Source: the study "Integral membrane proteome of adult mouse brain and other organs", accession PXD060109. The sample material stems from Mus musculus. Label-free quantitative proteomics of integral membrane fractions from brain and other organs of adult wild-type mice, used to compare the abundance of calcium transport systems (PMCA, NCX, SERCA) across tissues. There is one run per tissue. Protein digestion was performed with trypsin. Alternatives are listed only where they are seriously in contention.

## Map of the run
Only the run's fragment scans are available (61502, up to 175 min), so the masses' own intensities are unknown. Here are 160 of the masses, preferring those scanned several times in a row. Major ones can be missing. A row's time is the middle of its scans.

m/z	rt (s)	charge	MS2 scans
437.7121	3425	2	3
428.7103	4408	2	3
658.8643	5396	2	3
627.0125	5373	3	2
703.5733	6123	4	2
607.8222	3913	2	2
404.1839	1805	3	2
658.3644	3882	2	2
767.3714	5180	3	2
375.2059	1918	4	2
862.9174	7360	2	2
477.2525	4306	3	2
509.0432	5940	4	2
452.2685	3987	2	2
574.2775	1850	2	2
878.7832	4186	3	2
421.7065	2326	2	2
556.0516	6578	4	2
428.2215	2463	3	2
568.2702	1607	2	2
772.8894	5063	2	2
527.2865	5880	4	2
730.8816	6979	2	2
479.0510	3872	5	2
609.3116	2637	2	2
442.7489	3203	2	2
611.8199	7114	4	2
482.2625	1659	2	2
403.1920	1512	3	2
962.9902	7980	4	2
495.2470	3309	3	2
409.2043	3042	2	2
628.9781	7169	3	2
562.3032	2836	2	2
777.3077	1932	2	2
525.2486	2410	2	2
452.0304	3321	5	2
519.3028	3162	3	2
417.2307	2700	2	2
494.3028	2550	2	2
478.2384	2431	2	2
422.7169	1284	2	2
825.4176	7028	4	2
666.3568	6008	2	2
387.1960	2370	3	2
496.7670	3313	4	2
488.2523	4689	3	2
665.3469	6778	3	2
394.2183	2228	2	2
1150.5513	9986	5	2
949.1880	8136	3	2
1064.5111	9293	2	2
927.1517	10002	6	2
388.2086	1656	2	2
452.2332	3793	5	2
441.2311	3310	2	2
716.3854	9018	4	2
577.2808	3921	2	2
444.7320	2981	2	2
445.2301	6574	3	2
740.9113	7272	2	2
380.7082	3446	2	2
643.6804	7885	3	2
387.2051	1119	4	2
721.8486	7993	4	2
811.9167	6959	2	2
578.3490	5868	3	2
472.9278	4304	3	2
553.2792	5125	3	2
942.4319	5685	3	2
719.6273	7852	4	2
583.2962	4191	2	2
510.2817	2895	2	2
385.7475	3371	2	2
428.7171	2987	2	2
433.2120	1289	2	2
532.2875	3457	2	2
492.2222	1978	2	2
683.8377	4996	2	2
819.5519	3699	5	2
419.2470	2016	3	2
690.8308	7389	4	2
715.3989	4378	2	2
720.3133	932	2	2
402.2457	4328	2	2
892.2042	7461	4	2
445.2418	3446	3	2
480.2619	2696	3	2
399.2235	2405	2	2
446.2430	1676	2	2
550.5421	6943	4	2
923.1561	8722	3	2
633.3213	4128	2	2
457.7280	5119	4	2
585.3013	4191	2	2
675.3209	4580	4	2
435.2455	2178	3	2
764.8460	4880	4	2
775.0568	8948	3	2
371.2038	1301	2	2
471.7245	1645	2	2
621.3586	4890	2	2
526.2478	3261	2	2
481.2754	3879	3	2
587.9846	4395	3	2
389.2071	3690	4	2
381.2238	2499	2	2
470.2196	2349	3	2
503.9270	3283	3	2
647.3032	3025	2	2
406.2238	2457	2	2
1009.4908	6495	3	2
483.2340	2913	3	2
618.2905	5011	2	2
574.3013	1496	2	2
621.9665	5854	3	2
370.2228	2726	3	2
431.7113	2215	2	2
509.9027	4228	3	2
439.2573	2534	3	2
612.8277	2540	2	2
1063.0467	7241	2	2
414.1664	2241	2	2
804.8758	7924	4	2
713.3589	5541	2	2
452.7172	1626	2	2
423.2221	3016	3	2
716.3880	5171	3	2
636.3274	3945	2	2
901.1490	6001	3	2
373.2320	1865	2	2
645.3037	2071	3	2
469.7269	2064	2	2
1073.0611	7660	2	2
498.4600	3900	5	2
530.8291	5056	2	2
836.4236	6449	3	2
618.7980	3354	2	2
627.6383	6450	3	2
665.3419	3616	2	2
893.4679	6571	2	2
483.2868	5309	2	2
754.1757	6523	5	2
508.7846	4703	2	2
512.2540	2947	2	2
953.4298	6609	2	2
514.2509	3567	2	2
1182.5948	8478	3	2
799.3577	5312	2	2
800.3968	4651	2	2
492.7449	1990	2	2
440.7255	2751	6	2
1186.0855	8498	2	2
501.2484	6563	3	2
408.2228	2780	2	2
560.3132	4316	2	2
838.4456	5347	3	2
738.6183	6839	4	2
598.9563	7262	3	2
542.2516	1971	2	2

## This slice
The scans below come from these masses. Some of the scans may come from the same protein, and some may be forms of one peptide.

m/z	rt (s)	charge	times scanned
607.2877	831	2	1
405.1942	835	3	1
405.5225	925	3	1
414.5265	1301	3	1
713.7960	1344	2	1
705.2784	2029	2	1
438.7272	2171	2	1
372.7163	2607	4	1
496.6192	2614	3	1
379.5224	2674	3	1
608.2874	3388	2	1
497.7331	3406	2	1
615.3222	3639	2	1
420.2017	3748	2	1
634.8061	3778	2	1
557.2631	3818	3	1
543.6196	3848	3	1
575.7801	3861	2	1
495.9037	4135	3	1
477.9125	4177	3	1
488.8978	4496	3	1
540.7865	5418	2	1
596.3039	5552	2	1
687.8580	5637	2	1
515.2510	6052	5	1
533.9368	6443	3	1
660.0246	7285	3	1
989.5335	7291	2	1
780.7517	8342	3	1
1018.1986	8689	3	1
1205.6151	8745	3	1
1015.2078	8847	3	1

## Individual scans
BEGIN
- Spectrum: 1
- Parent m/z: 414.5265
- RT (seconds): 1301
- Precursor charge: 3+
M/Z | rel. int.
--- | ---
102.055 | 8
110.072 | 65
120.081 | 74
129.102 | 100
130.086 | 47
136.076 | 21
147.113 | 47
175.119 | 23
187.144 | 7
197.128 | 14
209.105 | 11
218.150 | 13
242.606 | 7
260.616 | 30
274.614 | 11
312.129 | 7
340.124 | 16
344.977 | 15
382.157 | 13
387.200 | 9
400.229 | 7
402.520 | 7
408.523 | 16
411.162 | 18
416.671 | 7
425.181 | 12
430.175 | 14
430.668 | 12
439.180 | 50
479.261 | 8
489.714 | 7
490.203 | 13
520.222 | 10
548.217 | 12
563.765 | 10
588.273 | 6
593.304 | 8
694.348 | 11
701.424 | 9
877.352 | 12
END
Peak identities: 147.11 = y1 +K, 218.15 = y2 +A, 479.26 = y4 +NF, 593.30 = y5 +N, 694.35 = y6 +T, 340.12 = b3 +(+27.99)-SSH, 411.16 = b4 +A, 548.22 = b5 +H, 274.61 = b5++, 382.16 = b7++ +TN, 877.35 = b8 +N, 439.18 = b8++, 129.10 = y1-H2O, 130.09 = y1-NH3, 430.18 = b8-H2O++, 430.67 = b8-NH3++, 312.13 = a3, 520.22 = a5, 408.52 = parent-H2O+++, 110.07 = imm(H), 120.08 = imm(F)
Best match: (+27.99)-SSHAHTNNFAK [favoured, 75%]; S(+27.99)SHAHTNNFAK [outside chance, 10%]; SS(+27.99)HAHTNNFAK [outside chance, 5%]

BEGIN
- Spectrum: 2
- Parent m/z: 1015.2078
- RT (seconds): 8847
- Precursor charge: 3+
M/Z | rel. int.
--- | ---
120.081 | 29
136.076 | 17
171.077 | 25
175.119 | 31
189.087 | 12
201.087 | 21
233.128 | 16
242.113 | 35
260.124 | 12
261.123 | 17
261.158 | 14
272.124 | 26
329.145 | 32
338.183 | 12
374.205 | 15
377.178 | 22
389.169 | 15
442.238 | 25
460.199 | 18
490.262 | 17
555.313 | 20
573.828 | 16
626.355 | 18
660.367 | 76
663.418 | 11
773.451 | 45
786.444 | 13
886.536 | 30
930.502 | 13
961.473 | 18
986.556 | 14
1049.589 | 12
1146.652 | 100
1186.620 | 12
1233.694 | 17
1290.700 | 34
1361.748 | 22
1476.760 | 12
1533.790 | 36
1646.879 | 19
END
Peak identities: 175.12 = y1 +R, 377.18 = y3 +SD, 490.26 = y4 +I, 660.37 = y6 +GL, 773.45 = y7 +I, 886.54 = y8 +L, 1049.59 = y9 +Y, 1146.65 = y10 +P, 573.83 = y10++, 1233.69 = y11 +S, 1290.70 = y12 +G, 1361.75 = y13 +A, 1476.76 = y14 +D, 1533.79 = y15 +G, 1646.88 = y16 +L, 189.09 = b2 +ST, 260.12 = b3 +A, 389.17 = b4 +E, 460.20 = b5 +A, 171.08 = b2-H2O, 242.11 = b3-H2O, 201.09 = internal AE, 233.13 = internal PY-CO, 261.12 = internal PY, 272.12 = internal AEA, 338.18 = internal LSH, 374.21 = internal PYL, 120.08 = imm(F), 136.08 = imm(Y)
Best match: STAEAFQIVLSHLLGDAGSPYLIGLISDR [secure, 99%]

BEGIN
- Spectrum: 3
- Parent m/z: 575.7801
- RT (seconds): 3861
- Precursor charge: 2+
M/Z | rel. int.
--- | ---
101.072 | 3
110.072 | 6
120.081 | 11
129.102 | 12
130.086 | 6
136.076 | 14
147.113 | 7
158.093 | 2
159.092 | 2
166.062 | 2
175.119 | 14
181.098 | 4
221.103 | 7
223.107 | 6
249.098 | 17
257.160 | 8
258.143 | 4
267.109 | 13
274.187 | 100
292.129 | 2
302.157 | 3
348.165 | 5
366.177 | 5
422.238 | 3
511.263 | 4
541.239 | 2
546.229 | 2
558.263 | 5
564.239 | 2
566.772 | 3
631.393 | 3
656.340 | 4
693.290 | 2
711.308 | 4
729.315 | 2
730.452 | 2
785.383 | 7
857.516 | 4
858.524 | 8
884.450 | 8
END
Peak identities: 147.11 = y1 +K, 422.24 = y3 +FQ, 656.34 = y5 +SF, 785.38 = y6 +E, 884.45 = y7 +V, 511.26 = y8++ +H, 267.11 = b2 +EH, 366.18 = b3 +V, 729.32 = b6 +ESF, 129.10 = y1-H2O, 130.09 = y1-NH3, 257.16 = y2-H2O, 258.14 = y2-NH3, 249.10 = b2-H2O, 348.17 = b3-H2O, 564.24 = b5-H2O, 711.31 = b6-H2O, 566.77 = parent-H2O++, 101.07 = imm(Q), 110.07 = imm(H), 120.08 = imm(F)
Best match: EHVESFFQK [secure, 99%]

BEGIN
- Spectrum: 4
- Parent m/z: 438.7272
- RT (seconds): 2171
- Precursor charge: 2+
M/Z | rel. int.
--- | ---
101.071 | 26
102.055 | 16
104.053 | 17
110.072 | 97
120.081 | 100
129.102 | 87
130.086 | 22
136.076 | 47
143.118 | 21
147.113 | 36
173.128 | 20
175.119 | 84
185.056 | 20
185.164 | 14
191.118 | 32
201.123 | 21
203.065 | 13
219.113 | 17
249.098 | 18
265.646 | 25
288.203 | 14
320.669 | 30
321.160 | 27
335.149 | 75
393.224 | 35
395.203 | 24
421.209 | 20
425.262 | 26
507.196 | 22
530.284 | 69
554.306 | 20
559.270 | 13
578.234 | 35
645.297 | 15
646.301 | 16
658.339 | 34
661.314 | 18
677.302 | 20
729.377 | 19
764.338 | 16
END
Peak identities: 175.12 = y1 +R, 393.22 = y3 +AF, 530.28 = y4 +H, 265.65 = y4++, 658.34 = y5 +Q, 729.38 = y6 +A, 219.11 = b2 +FA, 321.16 = y5-NH3++, 191.12 = a2, 101.07 = imm(Q), 110.07 = imm(H), 120.08 = imm(F)
Best match: FAQHAFR [secure, 98%]

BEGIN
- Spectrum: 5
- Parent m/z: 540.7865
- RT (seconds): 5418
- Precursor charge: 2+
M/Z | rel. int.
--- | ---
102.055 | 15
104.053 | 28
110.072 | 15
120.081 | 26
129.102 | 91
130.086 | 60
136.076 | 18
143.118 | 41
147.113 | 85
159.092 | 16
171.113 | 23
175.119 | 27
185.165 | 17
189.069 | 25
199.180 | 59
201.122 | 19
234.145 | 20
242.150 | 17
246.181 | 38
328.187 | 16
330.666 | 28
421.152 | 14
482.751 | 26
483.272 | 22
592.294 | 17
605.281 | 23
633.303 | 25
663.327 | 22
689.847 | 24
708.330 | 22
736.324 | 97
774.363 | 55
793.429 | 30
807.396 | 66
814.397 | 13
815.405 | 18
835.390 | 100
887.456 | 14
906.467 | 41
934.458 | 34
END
Peak identities: 147.11 = y1 +K, 246.18 = y2 +V, 483.27 = y7++, 605.28 = b4, 736.32 = b5 +M, 835.39 = b6 +V, 934.46 = b7 +V, 129.10 = y1-H2O, 130.09 = y1-NH3, 708.33 = a5, 807.40 = a6, 906.47 = a7, 104.05 = imm(M), 120.08 = imm(F), 159.09 = imm(W)
Best match: DRFWMVVK [secure, 99%]

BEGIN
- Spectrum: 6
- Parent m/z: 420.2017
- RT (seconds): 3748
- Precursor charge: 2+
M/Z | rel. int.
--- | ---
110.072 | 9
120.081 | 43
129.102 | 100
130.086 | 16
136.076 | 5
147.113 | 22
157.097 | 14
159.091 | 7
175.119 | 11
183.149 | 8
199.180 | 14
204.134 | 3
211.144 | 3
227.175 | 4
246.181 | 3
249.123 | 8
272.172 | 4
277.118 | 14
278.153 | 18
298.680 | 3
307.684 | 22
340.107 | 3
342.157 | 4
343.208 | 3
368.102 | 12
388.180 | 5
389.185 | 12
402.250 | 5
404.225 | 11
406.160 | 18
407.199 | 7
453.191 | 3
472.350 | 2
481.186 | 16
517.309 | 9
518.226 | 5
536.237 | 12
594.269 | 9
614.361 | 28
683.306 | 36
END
Peak identities: 147.11 = y1 +K, 278.15 = y2 +M, 407.20 = y3 +E, 536.24 = y4 +E, 683.31 = y5 +F, 342.16 = y5++, 157.10 = b2 +GV, 130.09 = y1-NH3, 389.19 = y3-H2O, 518.23 = y4-H2O, 129.10 = a2, 249.12 = internal FE-CO, 277.12 = internal FE, 406.16 = internal FEE, 120.08 = imm(F)
Best match: GVFEEMK [secure, 99%]

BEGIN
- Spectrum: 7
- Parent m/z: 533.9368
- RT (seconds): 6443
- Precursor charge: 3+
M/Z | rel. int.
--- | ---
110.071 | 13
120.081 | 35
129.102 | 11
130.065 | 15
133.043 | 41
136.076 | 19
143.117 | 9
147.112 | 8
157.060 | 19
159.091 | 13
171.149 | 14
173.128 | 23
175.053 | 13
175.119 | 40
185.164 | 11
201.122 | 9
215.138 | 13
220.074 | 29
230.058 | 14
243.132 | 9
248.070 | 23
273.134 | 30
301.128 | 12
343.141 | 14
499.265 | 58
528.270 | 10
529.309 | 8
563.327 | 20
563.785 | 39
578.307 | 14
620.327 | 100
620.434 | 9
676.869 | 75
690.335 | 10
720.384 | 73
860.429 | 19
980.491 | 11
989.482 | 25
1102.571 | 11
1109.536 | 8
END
Peak identities: 175.12 = y1 +R, 563.33 = y4 +FLQ, 499.27 = y7++ +YRD, 563.79 = y8++ +E, 620.33 = y9++ +L, 676.87 = y10++ +I, 720.38 = y11++ +S, 248.07 = b2 +C(+57.02)S, 980.49 = y7-NH3, 1109.54 = y8-NH3, 230.06 = b2-H2O, 343.14 = b3-H2O, 133.04 = a1, 220.07 = a2, 173.13 = internal SI-CO, 201.12 = internal SI, 215.14 = internal LE-CO, 243.13 = internal LE, 120.08 = imm(F), 136.08 = imm(Y)
Best match: C(+57.02)SILEYRDFLQR [secure, 99%]

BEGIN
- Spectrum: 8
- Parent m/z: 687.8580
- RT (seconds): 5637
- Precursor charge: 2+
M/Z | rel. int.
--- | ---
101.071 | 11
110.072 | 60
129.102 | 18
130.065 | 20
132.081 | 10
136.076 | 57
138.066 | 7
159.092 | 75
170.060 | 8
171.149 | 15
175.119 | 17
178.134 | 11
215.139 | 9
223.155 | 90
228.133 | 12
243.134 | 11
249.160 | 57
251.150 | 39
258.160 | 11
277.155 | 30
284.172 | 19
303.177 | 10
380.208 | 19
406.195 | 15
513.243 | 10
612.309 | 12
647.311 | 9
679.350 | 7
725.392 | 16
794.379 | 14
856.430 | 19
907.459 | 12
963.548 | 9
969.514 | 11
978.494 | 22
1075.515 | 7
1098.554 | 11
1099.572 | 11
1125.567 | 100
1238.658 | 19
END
Peak identities: 284.17 = y2 +HK, 513.24 = y4 +ND, 612.31 = y5 +V, 725.39 = y6 +I, 856.43 = y7 +M, 969.51 = y8 +L, 1098.55 = y9 +E, 277.16 = b2 +YL, 406.20 = b3 +E, 129.10 = y1-H2O, 249.16 = a2, 679.35 = parent-NH3++, 110.07 = imm(H), 136.08 = imm(Y)
Best match: YLELMIVNDHK [secure, 99%]

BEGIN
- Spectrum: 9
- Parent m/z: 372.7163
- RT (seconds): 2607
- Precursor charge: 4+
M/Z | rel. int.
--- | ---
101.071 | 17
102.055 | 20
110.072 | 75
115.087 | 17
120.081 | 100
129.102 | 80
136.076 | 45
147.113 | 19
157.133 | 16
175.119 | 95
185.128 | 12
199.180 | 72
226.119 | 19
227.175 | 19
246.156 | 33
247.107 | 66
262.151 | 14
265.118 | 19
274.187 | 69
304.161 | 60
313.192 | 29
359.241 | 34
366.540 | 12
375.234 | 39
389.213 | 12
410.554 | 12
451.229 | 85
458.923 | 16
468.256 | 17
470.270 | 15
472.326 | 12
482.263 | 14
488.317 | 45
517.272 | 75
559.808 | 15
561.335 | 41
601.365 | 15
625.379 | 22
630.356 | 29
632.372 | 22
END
Peak identities: 175.12 = y1 +R, 262.15 = y2 +S, 375.23 = y3 +I, 488.32 = y4 +L, 625.38 = y5 +H, 313.19 = y5++, 559.81 = y10++, 458.92 = y12+++ +KQ, 101.07 = imm(Q), 110.07 = imm(H)
Best match: IKQHADAVHLISR [secure, 99%]

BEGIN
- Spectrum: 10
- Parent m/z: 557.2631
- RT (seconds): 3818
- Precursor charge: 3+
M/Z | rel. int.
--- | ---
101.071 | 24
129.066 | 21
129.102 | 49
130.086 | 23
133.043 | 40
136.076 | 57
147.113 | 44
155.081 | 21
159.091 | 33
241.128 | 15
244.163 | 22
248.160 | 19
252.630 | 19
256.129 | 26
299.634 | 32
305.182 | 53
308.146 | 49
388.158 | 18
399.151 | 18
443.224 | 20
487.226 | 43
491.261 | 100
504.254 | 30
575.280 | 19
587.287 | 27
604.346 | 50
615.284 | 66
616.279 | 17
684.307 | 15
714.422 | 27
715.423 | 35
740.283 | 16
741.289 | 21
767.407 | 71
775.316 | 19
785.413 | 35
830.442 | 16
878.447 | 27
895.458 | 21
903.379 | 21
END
Peak identities: 147.11 = y1 +K, 248.16 = y2 +T, 305.18 = y3 +G, 491.26 = y4 +W, 604.35 = y5 +I, 767.41 = y6 +Y, 895.46 = y7 +Q, 487.23 = b4, 615.28 = b5 +Q, 308.15 = b5++, 775.32 = b6 +C(+57.02), 388.16 = b6++, 903.38 = b7 +Q, 129.10 = y1-H2O, 130.09 = y1-NH3, 878.45 = y7-NH3, 241.13 = b2-NH3, 299.63 = b5-NH3++, 587.29 = a5, 101.07 = imm(Q), 133.04 = imm(C(cam)), 136.08 = imm(Y), 159.09 = imm(W)
Best match: TRDNQC(+57.02)QYIWGTK [secure, 99%]

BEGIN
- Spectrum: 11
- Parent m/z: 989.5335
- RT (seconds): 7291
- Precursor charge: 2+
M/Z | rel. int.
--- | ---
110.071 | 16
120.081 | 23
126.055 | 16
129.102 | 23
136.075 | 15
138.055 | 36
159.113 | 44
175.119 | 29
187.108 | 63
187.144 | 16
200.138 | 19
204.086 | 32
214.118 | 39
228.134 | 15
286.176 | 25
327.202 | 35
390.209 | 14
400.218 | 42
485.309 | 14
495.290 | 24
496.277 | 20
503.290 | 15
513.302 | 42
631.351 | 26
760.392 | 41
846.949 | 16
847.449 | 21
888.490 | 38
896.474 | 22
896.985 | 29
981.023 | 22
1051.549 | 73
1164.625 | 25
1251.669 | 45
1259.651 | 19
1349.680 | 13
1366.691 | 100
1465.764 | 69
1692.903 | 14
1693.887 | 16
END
Peak identities: 175.12 = y1 +R, 390.21 = y3 +NT, 503.29 = y4 +L, 631.35 = y5 +Q, 760.39 = y6 +E, 888.49 = y7 +K, 1051.55 = y8 +Y, 1164.63 = y9 +I, 1251.67 = y10 +S, 1366.69 = y11 +D, 1465.76 = y12 +V, 1692.90 = y14 +NL, 846.95 = y14++, 896.47 = y15++ +V, 187.11 = b2 +SV, 286.18 = b3 +V, 400.22 = b4 +N, 513.30 = b5 +L, 1349.68 = y11-NH3, 495.29 = b5-H2O, 496.28 = b5-NH3, 159.11 = a2, 485.31 = a5, 981.02 = parent-NH3++, 200.14 = internal NL-CO, 214.12 = internal VN, 228.13 = internal NL, 327.20 = internal VNL, 136.08 = imm(Y), 847.45 = y14++ M+1
Best match: SVVNLVDSIYKEQLNTR [secure, 99%]

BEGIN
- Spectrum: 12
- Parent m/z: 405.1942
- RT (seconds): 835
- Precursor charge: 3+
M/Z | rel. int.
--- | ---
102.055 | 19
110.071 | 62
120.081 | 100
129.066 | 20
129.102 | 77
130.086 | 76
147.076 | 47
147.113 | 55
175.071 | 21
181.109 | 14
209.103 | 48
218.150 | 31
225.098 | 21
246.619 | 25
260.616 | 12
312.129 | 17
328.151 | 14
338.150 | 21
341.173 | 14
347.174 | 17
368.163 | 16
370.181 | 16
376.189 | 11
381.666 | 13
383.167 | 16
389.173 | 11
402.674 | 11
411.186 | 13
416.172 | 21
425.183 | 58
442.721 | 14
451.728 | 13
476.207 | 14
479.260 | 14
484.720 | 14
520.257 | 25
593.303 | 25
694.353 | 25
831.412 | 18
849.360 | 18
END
Peak identities: 147.11 = y1 +K, 218.15 = y2 +A, 479.26 = y4 +NF, 593.30 = y5 +N, 694.35 = y6 +T, 831.41 = y7 +H, 451.73 = y8++ +A, 520.26 = y9++ +H, 347.17 = y9+++, 175.07 = b2 +SS, 312.13 = b3 +H, 383.17 = b4 +A, 260.62 = b5++ +H, 368.16 = b7++ +TN, 849.36 = b8 +N, 425.18 = b8++, 129.10 = y1-H2O, 130.09 = y1-NH3, 442.72 = y8-H2O++, 147.08 = a2, 181.11 = internal HA-CO, 209.10 = internal HA, 225.10 = internal SH, 110.07 = imm(H), 120.08 = imm(F)
Best match: SSHAHTNNFAK [secure, 99%]

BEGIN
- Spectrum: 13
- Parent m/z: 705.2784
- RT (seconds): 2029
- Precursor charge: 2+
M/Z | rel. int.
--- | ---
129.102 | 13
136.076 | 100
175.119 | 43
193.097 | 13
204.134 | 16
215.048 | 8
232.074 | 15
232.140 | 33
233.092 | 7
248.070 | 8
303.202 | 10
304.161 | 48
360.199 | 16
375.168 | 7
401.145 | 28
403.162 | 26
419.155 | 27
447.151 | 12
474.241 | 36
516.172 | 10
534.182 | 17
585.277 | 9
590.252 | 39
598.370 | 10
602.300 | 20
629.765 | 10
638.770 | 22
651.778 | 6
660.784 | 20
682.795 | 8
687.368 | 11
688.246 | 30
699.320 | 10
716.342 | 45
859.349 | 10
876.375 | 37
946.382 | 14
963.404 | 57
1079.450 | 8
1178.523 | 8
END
Peak identities: 175.12 = y1 +R, 232.14 = y2 +G, 360.20 = y3 +Q, 474.24 = y4 +N, 602.30 = y5 +Q, 716.34 = y6 +N, 876.38 = y7 +C(+57.02), 963.40 = y8 +S, 447.15 = b4, 534.18 = b5 +S, 585.28 = y5-NH3, 699.32 = y6-NH3, 859.35 = y7-NH3, 946.38 = y8-NH3, 516.17 = b5-H2O, 419.16 = a4, 248.07 = internal SC(+57.02), 136.08 = imm(Y)
Best match: (-17.03)-QDGYSC(+57.02)NQNQGR [secure, 99%]

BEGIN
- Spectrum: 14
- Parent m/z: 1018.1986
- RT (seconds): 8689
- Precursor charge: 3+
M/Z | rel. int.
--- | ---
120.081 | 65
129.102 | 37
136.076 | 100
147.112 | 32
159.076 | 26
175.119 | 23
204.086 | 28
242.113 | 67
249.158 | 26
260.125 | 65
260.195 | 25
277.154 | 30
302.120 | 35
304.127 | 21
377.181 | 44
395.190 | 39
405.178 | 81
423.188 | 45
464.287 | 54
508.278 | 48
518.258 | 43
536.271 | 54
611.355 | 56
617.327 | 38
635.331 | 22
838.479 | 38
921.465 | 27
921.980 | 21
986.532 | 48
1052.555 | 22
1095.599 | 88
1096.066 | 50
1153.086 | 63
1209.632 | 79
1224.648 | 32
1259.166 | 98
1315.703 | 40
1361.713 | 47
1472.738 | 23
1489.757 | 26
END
Peak identities: 147.11 = y1 +K, 260.20 = y2 +L, 464.29 = y4 +GF, 611.36 = y5 +F, 838.48 = y7 +NI, 1095.60 = y10 +GTV, 1224.65 = y11 +E, 1361.71 = y12 +H, 1489.76 = y13 +Q, 986.53 = y17++, 1153.09 = y20++ +DSM, 1209.63 = y21++ +L, 1259.17 = y22++ +V, 1315.70 = y23++ +I, 159.08 = b2 +TG, 260.13 = b3 +T, 423.19 = b4 +Y, 536.27 = b5 +I, 635.33 = b6 +V, 129.10 = y1-H2O, 1472.74 = y13-NH3, 921.47 = y16-NH3++, 242.11 = b3-H2O, 405.18 = b4-H2O, 518.26 = b5-H2O, 617.33 = b6-H2O, 395.19 = a4, 508.28 = a5, 249.16 = internal YI-CO, 277.15 = internal YI, 120.08 = imm(F), 136.08 = imm(Y)
Best match: TGTYIVLDSMLQQIQHEGTVNIFGFLK [secure, 99%]

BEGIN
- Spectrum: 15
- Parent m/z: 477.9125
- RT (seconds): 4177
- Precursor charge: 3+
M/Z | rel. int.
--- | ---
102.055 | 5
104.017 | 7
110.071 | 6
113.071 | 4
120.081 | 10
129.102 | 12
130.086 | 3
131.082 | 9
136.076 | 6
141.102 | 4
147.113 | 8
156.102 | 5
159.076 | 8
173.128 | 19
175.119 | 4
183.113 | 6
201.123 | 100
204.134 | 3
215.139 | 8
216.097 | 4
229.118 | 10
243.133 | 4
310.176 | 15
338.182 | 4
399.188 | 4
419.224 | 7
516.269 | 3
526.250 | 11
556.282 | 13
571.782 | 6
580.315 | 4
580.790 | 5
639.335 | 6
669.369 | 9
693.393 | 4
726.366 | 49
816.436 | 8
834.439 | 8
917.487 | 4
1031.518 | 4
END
Peak identities: 147.11 = y1 +K, 204.13 = y2 +G, 419.22 = y4 +NT, 556.28 = y5 +H, 669.37 = y6 +I, 816.44 = y7 +F, 917.49 = y8 +T, 1031.52 = y9 +N, 516.27 = y9++, 580.79 = y10++ +E, 159.08 = b2 +AS, 129.10 = y1-H2O, 130.09 = y1-NH3, 571.78 = y10-H2O++, 131.08 = a2, 102.06 = imm(E), 110.07 = imm(H), 120.08 = imm(F)
Best match: ASLENTFIHNTGK [secure, 99%]

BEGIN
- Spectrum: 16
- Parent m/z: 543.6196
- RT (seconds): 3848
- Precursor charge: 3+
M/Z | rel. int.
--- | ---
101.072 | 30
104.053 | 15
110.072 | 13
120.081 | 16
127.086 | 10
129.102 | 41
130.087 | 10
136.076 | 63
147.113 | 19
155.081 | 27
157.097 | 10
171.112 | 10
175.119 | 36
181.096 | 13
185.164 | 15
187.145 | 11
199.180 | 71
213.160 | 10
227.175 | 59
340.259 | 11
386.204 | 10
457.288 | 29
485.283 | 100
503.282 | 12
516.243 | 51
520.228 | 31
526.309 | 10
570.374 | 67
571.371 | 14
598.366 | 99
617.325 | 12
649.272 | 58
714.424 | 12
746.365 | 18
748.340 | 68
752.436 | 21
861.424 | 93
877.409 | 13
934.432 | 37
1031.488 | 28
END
Peak identities: 147.11 = y1 +K, 503.28 = y4 +VQE, 617.33 = y5 +N, 746.37 = y6 +E, 877.41 = y7 +M, 934.43 = y8 +G, 1031.49 = y9 +P, 516.24 = y9++, 485.28 = b5, 598.37 = b6 +L, 752.44 = b8 +PG, 129.10 = y1-H2O, 130.09 = y1-NH3, 386.20 = y3-H2O, 120.08 = b2-NH3++, 457.29 = a5, 570.37 = a6, 101.07 = imm(Q), 104.05 = imm(M)
Best match: RVASALPGMENVQEK [secure, 99%]
Probable co-eluting peptide: LIIVEGC(+57.02)QR [z=2] - 175.12 = y1, 227.18 = b2, 340.26 = b3, 520.23 = y4, 649.27 = y5, 748.34 = y6, 861.42 = y7

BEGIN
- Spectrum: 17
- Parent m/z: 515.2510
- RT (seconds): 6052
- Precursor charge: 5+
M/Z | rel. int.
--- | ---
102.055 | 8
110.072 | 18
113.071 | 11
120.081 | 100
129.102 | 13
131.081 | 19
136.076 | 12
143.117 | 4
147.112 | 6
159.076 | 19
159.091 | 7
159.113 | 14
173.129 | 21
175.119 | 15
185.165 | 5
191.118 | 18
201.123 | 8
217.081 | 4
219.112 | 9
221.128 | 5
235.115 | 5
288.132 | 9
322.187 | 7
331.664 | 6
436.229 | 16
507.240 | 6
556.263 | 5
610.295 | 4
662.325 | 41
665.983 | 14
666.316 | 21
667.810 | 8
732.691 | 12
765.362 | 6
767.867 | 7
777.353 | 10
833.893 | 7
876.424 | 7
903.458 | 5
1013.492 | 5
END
Peak identities: 175.12 = y1 +R, 322.19 = y2 +F, 436.23 = y3 +N, 662.33 = y5 +PE, 331.66 = y5++, 777.35 = y6 +D, 876.42 = y7 +V, 1013.49 = y8 +H, 507.24 = y8++, 765.36 = y12++, 833.89 = y13++ +H, 556.26 = y13+++, 665.98 = y16+++ +SEL, 732.69 = y18+++ +SL, 159.08 = b2 +GT, 288.13 = b3-H2O, 131.08 = a2, 173.13 = internal SL-CO, 191.12 = internal FA-CO, 201.12 = internal SL, 217.08 = internal SE, 219.11 = internal FA, 102.06 = imm(E), 110.07 = imm(H), 120.08 = imm(F), 666.32 = y16+++ M+1
Best match: GTFASLSELHC(+57.02)DKLHVDPENFR [secure, 99%]

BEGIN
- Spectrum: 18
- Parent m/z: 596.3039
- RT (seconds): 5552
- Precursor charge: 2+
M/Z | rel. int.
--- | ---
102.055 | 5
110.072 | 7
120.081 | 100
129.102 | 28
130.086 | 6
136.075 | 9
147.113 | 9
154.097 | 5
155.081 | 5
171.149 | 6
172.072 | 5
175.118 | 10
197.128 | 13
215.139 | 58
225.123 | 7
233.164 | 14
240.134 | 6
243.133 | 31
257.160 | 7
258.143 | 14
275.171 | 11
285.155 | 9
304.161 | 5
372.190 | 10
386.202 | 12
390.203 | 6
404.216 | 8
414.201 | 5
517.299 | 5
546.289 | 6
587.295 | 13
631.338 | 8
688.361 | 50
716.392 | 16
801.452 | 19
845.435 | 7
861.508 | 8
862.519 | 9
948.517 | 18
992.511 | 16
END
Peak identities: 175.12 = y1 +R, 304.16 = y2 +E, 546.29 = y4 +LE, 716.39 = y6 +GL, 845.44 = y7 +E, 992.51 = y8 +F, 587.30 = parent-H2O++, 102.06 = imm(E), 120.08 = imm(F)
Best match: QAFEGLLEER [secure, 99%]
Probable co-eluting peptide: ELFLGNIEQK [z=2] - 147.11 = y1, 243.13 = b2, 275.17 = y2, 390.20 = b3, 404.22 = y3, 517.30 = y4, 631.34 = y5, 688.36 = y6, 948.52 = y8

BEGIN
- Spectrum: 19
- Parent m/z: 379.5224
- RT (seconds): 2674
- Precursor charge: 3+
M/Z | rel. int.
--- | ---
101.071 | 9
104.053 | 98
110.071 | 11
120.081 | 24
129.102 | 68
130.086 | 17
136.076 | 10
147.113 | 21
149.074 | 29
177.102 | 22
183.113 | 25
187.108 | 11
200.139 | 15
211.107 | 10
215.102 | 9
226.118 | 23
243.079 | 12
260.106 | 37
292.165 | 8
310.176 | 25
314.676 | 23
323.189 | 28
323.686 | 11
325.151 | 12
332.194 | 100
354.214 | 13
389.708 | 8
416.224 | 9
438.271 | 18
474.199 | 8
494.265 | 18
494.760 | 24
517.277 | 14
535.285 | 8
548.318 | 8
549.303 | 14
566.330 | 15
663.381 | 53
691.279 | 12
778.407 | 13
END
Peak identities: 416.22 = y4, 691.28 = y6 +DC(+57.02), 177.10 = a2, 120.08 = imm(F)
Best match: GFLKDC(+57.02)PSGR [uncertain, 60%]
Probable co-eluting peptide: MQVDPQKYK [z=3] - 147.11 = y1, 260.11 = b2, 310.18 = y2, 438.27 = y3, 474.20 = b4, 566.33 = y4, 663.38 = y5, 778.41 = y6

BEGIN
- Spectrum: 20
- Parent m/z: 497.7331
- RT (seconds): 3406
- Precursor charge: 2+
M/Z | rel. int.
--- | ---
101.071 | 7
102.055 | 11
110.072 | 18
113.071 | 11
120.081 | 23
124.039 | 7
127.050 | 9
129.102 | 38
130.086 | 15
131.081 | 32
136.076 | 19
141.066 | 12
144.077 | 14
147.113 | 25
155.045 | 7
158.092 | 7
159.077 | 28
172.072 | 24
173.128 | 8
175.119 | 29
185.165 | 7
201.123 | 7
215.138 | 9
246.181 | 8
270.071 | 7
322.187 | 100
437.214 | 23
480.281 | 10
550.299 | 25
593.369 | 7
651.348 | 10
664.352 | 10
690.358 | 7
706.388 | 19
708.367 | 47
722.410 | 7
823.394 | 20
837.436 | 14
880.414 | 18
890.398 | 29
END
Peak identities: 175.12 = y1 +R, 322.19 = y2 +F, 437.21 = y3 +D, 550.30 = y4 +I, 651.35 = y5 +T, 708.37 = y6 +G, 823.39 = y7 +D, 880.41 = y8 +G, 172.07 = b2 +NG, 158.09 = y1-NH3, 690.36 = y6-H2O, 155.05 = b2-NH3, 270.07 = b3-NH3, 144.08 = a2, 131.08 = internal GT-CO, 141.07 = internal GT-H2O, 159.08 = internal GT, 215.14 = internal TI, 120.08 = imm(F)
Best match: NGDGTIDFR [secure, 99%]

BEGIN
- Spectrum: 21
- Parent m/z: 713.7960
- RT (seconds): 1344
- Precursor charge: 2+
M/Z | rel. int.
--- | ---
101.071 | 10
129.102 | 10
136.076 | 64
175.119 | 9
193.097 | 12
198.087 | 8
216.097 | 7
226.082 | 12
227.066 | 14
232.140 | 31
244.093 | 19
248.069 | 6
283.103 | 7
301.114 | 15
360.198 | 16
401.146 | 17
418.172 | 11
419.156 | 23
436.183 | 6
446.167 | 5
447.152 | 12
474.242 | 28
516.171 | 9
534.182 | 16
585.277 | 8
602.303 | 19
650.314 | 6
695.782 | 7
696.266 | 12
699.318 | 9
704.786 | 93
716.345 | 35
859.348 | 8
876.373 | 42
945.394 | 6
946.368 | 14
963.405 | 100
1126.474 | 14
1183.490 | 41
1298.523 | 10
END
Against scan 13, the neutral mass is about 17.04 Da heavier. Shared peaks include scan 13's y1, y2, y3, y4, y5, y6, y7 and y8.
Peak identities: 175.12 = y1 +R, 232.14 = y2 +G, 360.20 = y3 +Q, 474.24 = y4 +N, 602.30 = y5 +Q, 716.35 = y6 +N, 876.37 = y7 +C(+57.02), 963.41 = y8 +S, 1126.47 = y9 +Y, 1183.49 = y10 +G, 1298.52 = y11 +D, 244.09 = b2 +QD, 301.11 = b3 +G, 585.28 = y5-NH3, 699.32 = y6-NH3, 859.35 = y7-NH3, 945.39 = y8-H2O, 226.08 = b2-H2O, 227.07 = b2-NH3, 283.10 = b3-H2O, 446.17 = b4-H2O, 447.15 = b4-NH3, 534.18 = b5-NH3, 101.07 = a1, 216.10 = a2, 704.79 = parent-H2O++, 248.07 = internal SC(+57.02), 136.08 = imm(Y)
Best match: QDGYSC(+57.02)NQNQGR [probable, 90%]

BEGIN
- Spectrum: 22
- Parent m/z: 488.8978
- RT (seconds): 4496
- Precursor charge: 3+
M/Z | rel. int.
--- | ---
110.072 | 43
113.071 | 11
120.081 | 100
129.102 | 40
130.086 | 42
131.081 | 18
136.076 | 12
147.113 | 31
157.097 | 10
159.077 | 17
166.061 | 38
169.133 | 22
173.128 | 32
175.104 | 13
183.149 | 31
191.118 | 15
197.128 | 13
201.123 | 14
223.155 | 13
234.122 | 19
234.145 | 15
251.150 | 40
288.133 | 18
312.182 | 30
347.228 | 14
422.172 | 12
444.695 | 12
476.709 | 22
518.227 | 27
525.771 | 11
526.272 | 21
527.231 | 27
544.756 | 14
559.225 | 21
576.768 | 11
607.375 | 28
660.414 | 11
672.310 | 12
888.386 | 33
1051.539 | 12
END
Peak identities: 147.11 = y1 +K, 422.17 = y3 +C(+57.02)D, 559.23 = y4 +H, 672.31 = y5 +L, 888.39 = y7 +SE, 444.70 = y7++, 544.76 = y9++ +SL, 159.08 = b2 +GT, 129.10 = y1-H2O, 130.09 = y1-NH3, 288.13 = b3-H2O, 131.08 = a2, 173.13 = internal SL-CO, 201.12 = internal SL, 223.16 = internal LH-CO, 251.15 = internal LH, 110.07 = imm(H), 120.08 = imm(F)
Best match: GTFASLSELHC(+57.02)DK [secure, 99%]

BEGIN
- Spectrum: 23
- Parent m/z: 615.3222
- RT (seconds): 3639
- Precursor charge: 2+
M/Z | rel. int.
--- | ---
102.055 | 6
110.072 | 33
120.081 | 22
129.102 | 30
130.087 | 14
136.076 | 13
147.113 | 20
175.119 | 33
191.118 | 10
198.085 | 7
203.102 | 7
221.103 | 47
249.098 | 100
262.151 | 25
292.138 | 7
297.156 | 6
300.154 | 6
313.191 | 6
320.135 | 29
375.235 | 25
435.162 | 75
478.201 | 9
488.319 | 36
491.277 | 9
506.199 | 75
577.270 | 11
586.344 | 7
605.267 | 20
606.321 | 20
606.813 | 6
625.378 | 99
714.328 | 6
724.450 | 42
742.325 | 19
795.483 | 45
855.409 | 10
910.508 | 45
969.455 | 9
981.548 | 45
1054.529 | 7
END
Relative to scan 9, this peptide measures about 258.21 Da lighter. Recurring here: that scan's y1, y2, y3, y4, y5 and y5++.
Peak identities: 175.12 = y1 +R, 262.15 = y2 +S, 375.24 = y3 +I, 488.32 = y4 +L, 625.38 = y5 +H, 313.19 = y5++, 724.45 = y6 +V, 795.48 = y7 +A, 910.51 = y8 +D, 981.55 = y9 +A, 491.28 = y9++, 249.10 = b2 +(-17.03)-QH, 320.14 = b3 +A, 435.16 = b4 +D, 506.20 = b5 +A, 605.27 = b6 +V, 742.33 = b7 +H, 855.41 = b8 +L, 221.10 = a2, 292.14 = a3, 478.20 = a5, 577.27 = a6, 714.33 = a7, 606.32 = parent-H2O++, 606.81 = parent-NH3++, 110.07 = imm(H)
Best match: (-17.03)-QHADAVHLISR [secure, 99%]

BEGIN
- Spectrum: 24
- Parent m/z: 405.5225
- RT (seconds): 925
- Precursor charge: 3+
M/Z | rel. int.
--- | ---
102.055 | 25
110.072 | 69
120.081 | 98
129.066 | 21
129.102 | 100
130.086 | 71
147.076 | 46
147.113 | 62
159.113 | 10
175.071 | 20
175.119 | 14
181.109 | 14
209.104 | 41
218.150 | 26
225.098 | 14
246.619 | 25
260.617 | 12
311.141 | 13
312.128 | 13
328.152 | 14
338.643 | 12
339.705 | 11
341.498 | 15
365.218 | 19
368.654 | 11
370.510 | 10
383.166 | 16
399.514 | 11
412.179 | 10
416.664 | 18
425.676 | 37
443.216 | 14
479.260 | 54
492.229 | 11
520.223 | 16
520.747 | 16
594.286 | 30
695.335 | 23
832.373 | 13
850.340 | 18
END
Against scan 12, the neutral mass is about 0.98 Da heavier. Shared peaks include that scan's b2, b3, b4, b5++, y1, y2 and y4. Moved by the same mass, divided by the ion's charge: that scan's b7++ to 368.65, b8 to 850.34, b8++ to 425.68, y5 to 594.29, y6 to 695.34.
Peak identities: 147.11 = y1 +K, 218.15 = y2 +A, 365.22 = y3 +F, 479.26 = y4 +N, 594.29 = y5 +N(+0.98), 695.34 = y6 +T, 520.75 = y9++ +HAH, 175.07 = b2 +SS, 312.13 = b3 +H, 383.17 = b4 +A, 520.22 = b5 +H, 260.62 = b5++, 311.14 = b6++ +T, 368.65 = b7++ +N(+0.98), 850.34 = b8 +N, 425.68 = b8++, 129.10 = y1-H2O, 130.09 = y1-NH3, 443.22 = y8-H2O++, 416.66 = b8-H2O++, 147.08 = a2, 492.23 = a5, 399.51 = parent-H2O+++, 181.11 = internal HA-CO, 209.10 = internal HA, 225.10 = internal SH, 110.07 = imm(H), 120.08 = imm(F)
Best match: SSHAHTN(+0.98)NFAK [probable, 90%]; SSHAHTNN(+0.98)FAK [outside chance, 10%]

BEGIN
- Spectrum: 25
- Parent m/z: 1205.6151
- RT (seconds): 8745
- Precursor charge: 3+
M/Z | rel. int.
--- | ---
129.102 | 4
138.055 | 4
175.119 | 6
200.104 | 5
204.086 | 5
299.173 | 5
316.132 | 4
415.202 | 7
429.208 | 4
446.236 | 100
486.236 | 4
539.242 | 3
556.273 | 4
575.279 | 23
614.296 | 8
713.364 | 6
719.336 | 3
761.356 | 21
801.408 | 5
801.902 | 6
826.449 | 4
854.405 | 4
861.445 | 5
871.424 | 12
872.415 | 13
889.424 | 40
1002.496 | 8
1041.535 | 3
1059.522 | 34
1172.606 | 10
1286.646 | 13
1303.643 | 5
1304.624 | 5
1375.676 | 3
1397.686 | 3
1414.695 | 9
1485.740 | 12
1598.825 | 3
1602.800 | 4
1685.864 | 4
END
Peak identities: 175.12 = y1 +R, 446.24 = y4 +PSS, 575.28 = y5 +E, 761.36 = y6 +W, 1002.50 = y8 +IQ, 1059.52 = y9 +G, 1172.61 = y10 +L, 1286.65 = y11 +N, 1414.70 = y12 +Q, 1485.74 = y13 +A, 1598.83 = y14 +L, 1685.86 = y15 +S, 556.27 = b6, 719.34 = b7 +Y, 1303.64 = b13, 429.21 = y4-NH3, 1397.69 = y12-NH3, 539.24 = b6-NH3, 871.42 = b9-H2O, 872.42 = b9-NH3, 129.10 = a2, 200.10 = internal AQ, 299.17 = internal VAQ, 316.13 = internal PM(+15.99)A, 415.20 = internal GLPM(+15.99), 486.24 = internal PM(+15.99)AVA, 614.30 = internal PM(+15.99)AVAQ
Best match: GVGVNEYGLPM(+15.99)AVAQVLSQSLAQNLGIQWEPSSR [probable, 90%]

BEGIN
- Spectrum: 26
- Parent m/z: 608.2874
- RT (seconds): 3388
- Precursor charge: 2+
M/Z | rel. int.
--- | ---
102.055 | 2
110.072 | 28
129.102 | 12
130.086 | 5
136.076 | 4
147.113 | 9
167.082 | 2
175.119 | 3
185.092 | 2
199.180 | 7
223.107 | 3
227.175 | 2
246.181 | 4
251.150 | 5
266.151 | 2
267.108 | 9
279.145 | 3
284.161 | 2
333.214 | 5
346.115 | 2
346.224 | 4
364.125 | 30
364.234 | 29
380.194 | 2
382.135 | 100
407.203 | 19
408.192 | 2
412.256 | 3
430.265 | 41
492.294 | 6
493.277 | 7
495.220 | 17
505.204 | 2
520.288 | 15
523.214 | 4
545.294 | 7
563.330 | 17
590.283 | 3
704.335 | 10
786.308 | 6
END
Peak identities: 147.11 = y1 +K, 246.18 = y2 +V, 333.21 = y3 +S, 430.27 = y4 +P, 545.29 = y5 +D, 407.20 = b3 +SYR, 520.29 = b4 +L, 786.31 = b6 +C(+47.98)D, 129.10 = y1-H2O, 130.09 = y1-NH3, 412.26 = y4-H2O, 223.11 = a2, 492.29 = a4, 266.15 = internal PSV-H2O, 284.16 = internal PSV, 136.08 = imm(Y)
Best match: SYRLC(+47.98)DPSVK [probable, 90%]

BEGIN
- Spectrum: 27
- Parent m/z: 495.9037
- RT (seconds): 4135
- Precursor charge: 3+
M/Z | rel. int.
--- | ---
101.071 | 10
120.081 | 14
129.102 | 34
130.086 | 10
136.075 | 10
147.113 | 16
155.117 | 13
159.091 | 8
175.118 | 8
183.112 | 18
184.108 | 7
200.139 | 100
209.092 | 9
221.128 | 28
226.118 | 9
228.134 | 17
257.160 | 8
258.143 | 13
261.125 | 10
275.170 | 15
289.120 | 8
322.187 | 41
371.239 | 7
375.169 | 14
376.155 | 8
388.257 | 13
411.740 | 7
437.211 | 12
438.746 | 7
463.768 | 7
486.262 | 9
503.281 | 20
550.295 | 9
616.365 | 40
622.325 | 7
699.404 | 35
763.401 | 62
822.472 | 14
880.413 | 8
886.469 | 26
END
Against scan 20, this peptide measures about 491.24 Da heavier. Shared peaks include that scan's y1, y2, y3, y4 and y8.
Peak identities: 175.12 = y1 +R, 322.19 = y2 +F, 437.21 = y3 +D, 550.30 = y4 +I, 880.41 = y8, 221.13 = a2, 120.08 = imm(F)
Best match: TFDKNGDGTIDFR [probable, 90%]
Probable co-eluting peptide: NLM(+15.99)IDIQK [z=2] - 147.11 = y1, 228.13 = b2, 275.17 = y2, 375.17 = b3, 388.26 = y3, 503.28 = y4, 616.37 = y5, 763.40 = y6

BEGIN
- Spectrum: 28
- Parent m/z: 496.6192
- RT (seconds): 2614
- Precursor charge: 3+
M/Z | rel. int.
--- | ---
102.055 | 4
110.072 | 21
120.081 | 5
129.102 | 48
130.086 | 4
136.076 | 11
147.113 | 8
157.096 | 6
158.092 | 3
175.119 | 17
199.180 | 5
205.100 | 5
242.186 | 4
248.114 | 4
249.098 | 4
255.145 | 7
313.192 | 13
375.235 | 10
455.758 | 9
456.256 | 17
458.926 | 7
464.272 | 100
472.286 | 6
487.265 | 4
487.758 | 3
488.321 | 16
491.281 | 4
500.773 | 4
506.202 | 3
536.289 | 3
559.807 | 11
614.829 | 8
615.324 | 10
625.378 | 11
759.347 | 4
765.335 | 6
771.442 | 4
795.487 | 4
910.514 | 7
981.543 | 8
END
The same neutral mass as scan 9, in a different charge state and at about the same time. Shared peaks include that scan's y1, y3, y4, y5, y5++, y10++ and y12+++.
Peak identities: 175.12 = y1 +R, 375.24 = y3 +IS, 488.32 = y4 +L, 625.38 = y5 +H, 313.19 = y5++, 795.49 = y7 +AV, 910.51 = y8 +D, 455.76 = y8++, 981.54 = y9 +A, 491.28 = y9++, 559.81 = y10++ +H, 458.93 = y12+++ +KQ, 242.19 = b2 +IK, 500.77 = b9++, 158.09 = y1-NH3, 614.83 = y11-H2O++, 615.32 = y11-NH3++, 110.07 = imm(H)
Best match: IKQHADAVHLISR [secure, 99%]

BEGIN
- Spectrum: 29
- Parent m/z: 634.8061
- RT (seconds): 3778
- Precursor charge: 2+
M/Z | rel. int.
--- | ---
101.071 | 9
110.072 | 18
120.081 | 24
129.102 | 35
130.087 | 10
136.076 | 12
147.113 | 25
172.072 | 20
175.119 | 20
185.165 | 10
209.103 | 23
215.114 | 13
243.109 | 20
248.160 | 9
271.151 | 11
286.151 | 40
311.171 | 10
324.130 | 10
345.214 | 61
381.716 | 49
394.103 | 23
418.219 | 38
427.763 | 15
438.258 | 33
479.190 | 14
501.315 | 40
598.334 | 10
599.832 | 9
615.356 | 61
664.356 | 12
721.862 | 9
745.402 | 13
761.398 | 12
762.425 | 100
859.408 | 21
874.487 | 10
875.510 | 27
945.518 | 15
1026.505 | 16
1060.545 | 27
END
Peak identities: 147.11 = y1 +K, 248.16 = y2 +T, 345.21 = y3 +P, 501.32 = y4 +R, 615.36 = y5 +N, 762.43 = y6 +F, 381.72 = y6++, 875.51 = y7 +L, 438.26 = y7++, 1026.51 = y8 +C(+47.98), 172.07 = b3 +GGG, 243.11 = b4 +A, 394.10 = b5 +C(+47.98), 129.10 = y1-H2O, 130.09 = y1-NH3, 598.33 = y5-NH3, 745.40 = y6-NH3, 215.11 = a4, 271.15 = internal NR, 418.22 = internal FNR, 120.08 = imm(F)
Best match: GGGAC(+47.98)LFNRPTK [probable, 90%]

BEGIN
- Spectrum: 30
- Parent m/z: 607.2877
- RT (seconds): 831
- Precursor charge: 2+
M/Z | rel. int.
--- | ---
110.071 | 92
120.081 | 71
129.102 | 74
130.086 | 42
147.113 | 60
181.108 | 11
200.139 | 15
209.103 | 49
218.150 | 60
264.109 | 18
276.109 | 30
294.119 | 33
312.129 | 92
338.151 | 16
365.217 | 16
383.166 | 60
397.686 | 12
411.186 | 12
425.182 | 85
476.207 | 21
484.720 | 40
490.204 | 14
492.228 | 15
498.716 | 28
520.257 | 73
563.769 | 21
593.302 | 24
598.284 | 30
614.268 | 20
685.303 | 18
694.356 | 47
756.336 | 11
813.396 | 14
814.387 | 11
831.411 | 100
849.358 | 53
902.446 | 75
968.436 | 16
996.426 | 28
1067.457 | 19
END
The same neutral mass as scan 12, at another charge and at about the same time. Recurring here: that scan's b8, b8++, y1, y2, y5, y6, y7 and y9++.
Peak identities: 147.11 = y1 +K, 218.15 = y2 +A, 365.22 = y3 +F, 593.30 = y5 +NN, 694.36 = y6 +T, 831.41 = y7 +H, 902.45 = y8 +A, 520.26 = y9++ +H, 563.77 = y10++ +S, 312.13 = b3 +SSH, 383.17 = b4 +A, 849.36 = b8, 425.18 = b8++, 996.43 = b9 +F, 498.72 = b9++, 1067.46 = b10 +A, 129.10 = y1-H2O, 130.09 = y1-NH3, 200.14 = y2-H2O, 813.40 = y7-H2O, 814.39 = y7-NH3, 294.12 = b3-H2O, 490.20 = b9-NH3++, 968.44 = a9, 598.28 = parent-H2O++, 181.11 = internal HA-CO, 209.10 = internal HA, 110.07 = imm(H), 120.08 = imm(F)
Best match: SSHAHTNNFAK [secure, 99%]

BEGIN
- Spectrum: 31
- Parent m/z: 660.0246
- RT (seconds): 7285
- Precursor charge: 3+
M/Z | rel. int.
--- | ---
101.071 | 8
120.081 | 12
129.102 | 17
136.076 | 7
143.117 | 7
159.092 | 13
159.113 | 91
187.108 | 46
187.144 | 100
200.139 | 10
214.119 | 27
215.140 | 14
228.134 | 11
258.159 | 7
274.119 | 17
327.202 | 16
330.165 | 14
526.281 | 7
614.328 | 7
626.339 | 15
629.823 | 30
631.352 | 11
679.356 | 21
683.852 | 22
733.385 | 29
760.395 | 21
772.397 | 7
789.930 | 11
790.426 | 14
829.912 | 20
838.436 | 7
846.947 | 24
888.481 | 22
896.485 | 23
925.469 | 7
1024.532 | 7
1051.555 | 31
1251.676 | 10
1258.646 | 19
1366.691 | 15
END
The same neutral mass as scan 11, at another charge and at about the same time. Recurring here: that scan's b2, y5, y6, y8, y10, y11, y14++ and y15++.
Peak identities: 631.35 = y5, 760.40 = y6 +E, 1051.56 = y8 +YK, 526.28 = y8++, 1251.68 = y10 +SI, 626.34 = y10++, 1366.69 = y11 +D, 683.85 = y11++, 733.39 = y12++ +V, 789.93 = y13++ +L, 846.95 = y14++ +N, 896.49 = y15++ +V, 187.11 = b2 +SV, 258.16 = y2-H2O, 614.33 = y5-NH3, 838.44 = y14-NH3++, 159.11 = a2, 200.14 = internal NL-CO, 214.12 = internal VN, 228.13 = internal NL, 327.20 = internal VNL, 101.07 = imm(Q), 136.08 = imm(Y), 790.43 = y13++ M+1
Best match: SVVNLVDSIYKEQLNTR [secure, 99%]

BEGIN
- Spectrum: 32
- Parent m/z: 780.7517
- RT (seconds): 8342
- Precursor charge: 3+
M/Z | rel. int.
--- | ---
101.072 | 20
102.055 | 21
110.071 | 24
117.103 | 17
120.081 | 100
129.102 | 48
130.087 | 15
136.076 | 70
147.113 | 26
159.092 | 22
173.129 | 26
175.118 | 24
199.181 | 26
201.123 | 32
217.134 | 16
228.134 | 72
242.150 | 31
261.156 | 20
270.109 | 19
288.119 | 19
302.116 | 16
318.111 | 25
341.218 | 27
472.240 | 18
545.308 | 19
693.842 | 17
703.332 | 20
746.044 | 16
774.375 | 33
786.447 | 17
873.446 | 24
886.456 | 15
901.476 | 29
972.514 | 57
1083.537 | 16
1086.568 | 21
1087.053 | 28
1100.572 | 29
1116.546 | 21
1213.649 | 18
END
Peak identities: 147.11 = y1 +K, 261.16 = y2 +N, 545.31 = y5 +NGL, 786.45 = y7 +LQ, 901.48 = y8 +D, 972.51 = y9 +A, 1100.57 = y10 +Q, 1213.65 = y11 +L, 288.12 = b3 +ASE, 472.24 = b5 +LA, 886.46 = b9, 129.10 = y1-H2O, 130.09 = y1-NH3, 1083.54 = y10-NH3, 270.11 = b3-H2O, 228.13 = internal VAG, 242.15 = internal AGL, 341.22 = internal VAGL, 101.07 = imm(Q), 102.06 = imm(E)
Best match: ASELAVSEVAGLLQADLQNGLNK [secure, 99%]

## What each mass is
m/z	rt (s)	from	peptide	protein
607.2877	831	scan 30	SSHAHTNNFAK	Adam23
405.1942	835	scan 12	SSHAHTNNFAK	Adam23
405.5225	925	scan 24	SSHAHTN(+0.98)NFAK (site uncertain)	Adam23
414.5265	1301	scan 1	(+27.99)-SSHAHTNNFAK (site uncertain)	Adam23
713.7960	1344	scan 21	QDGYSC(+57.02)NQNQGR	Adam23
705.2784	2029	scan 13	(-17.03)-QDGYSC(+57.02)NQNQGR	Adam23
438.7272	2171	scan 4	FAQHAFR	Vsnl1 (or a close relative)
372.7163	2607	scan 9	IKQHADAVHLISR	Adam23
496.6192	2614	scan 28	IKQHADAVHLISR	Adam23
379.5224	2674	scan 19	GFLKDC(+57.02)PSGR (uncertain)	Vsnl1, if the peptide is right
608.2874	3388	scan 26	SYRLC(+47.98)DPSVK	Mtarc2
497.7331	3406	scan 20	NGDGTIDFR	Vsnl1 (or a close relative)
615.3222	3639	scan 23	(-17.03)-QHADAVHLISR	Adam23
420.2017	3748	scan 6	GVFEEMK	Adam23
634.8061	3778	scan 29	GGGAC(+47.98)LFNRPTK	Adam23
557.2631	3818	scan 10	TRDNQC(+57.02)QYIWGTK	Adam23
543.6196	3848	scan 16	RVASALPGMENVQEK	Rab6b
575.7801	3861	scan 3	EHVESFFQK	Kcnip2
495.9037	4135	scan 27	TFDKNGDGTIDFR	Vsnl1 (or a close relative)
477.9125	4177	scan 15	ASLENTFIHNTGK	Ptprz1
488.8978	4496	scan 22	GTFASLSELHC(+57.02)DK	Hbb-b1 (or a close relative)
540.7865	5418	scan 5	DRFWMVVK	Mtarc2
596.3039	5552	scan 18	QAFEGLLEER	Miga2
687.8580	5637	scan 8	YLELMIVNDHK	Adam23
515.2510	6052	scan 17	GTFASLSELHC(+57.02)DKLHVDPENFR	Hbb-b1 (or a close relative)
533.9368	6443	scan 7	C(+57.02)SILEYRDFLQR	Adam23
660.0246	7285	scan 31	SVVNLVDSIYKEQLNTR	Adam23
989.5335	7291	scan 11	SVVNLVDSIYKEQLNTR	Adam23
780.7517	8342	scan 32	ASELAVSEVAGLLQADLQNGLNK	Atp2c1
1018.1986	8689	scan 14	TGTYIVLDSMLQQIQHEGTVNIFGFLK	Ptprz1
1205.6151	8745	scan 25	GVGVNEYGLPM(+15.99)AVAQVLSQSLAQNLGIQWEPSSR	Adam23
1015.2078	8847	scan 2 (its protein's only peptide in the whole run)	STAEAFQIVLSHLLGDAGSPYLIGLISDR	Spns1 (rests on one peptide)

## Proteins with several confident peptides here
- Scans 1, 6, 7, 8, 9, 10, 11, 12, 13, 21, 23, 24, 25, 28, 29, 30 and 31: 11 peptides of Disintegrin and metalloproteinase domain-containing protein 23 (Adam23, Q9R1V7). These scans cover residues 290-307, 314-341, 376-388, 410-443, 472-495, 584-595 and 603-615 of its 829 residues.
- Scans 4, 20 and 27: 3 peptides of Visinin-like protein 1 (Vsnl1, P62761). These scans cover residues 64-83 of its 191 residues. Each could also come from a close relative. Scan 19 may belong here too.
- Scans 5 and 26: 2 peptides of Mitochondrial amidoxime reducing component 2 (Mtarc2, Q922Q1). These scans cover residues 90-97 and 297-306 of its 338 residues.
- Scans 14 and 15: 2 peptides of Receptor-type tyrosine-protein phosphatase zeta (Ptprz1, B9EKR1). These scans cover residues 88-100 and 1937-1963 of its 2312 residues.
- Scans 17 and 22: 2 peptides of Hemoglobin subunit beta-1 (Hbb-b1, P02088). These scans cover residues 84-105 of its 147 residues. Each could also come from a close relative.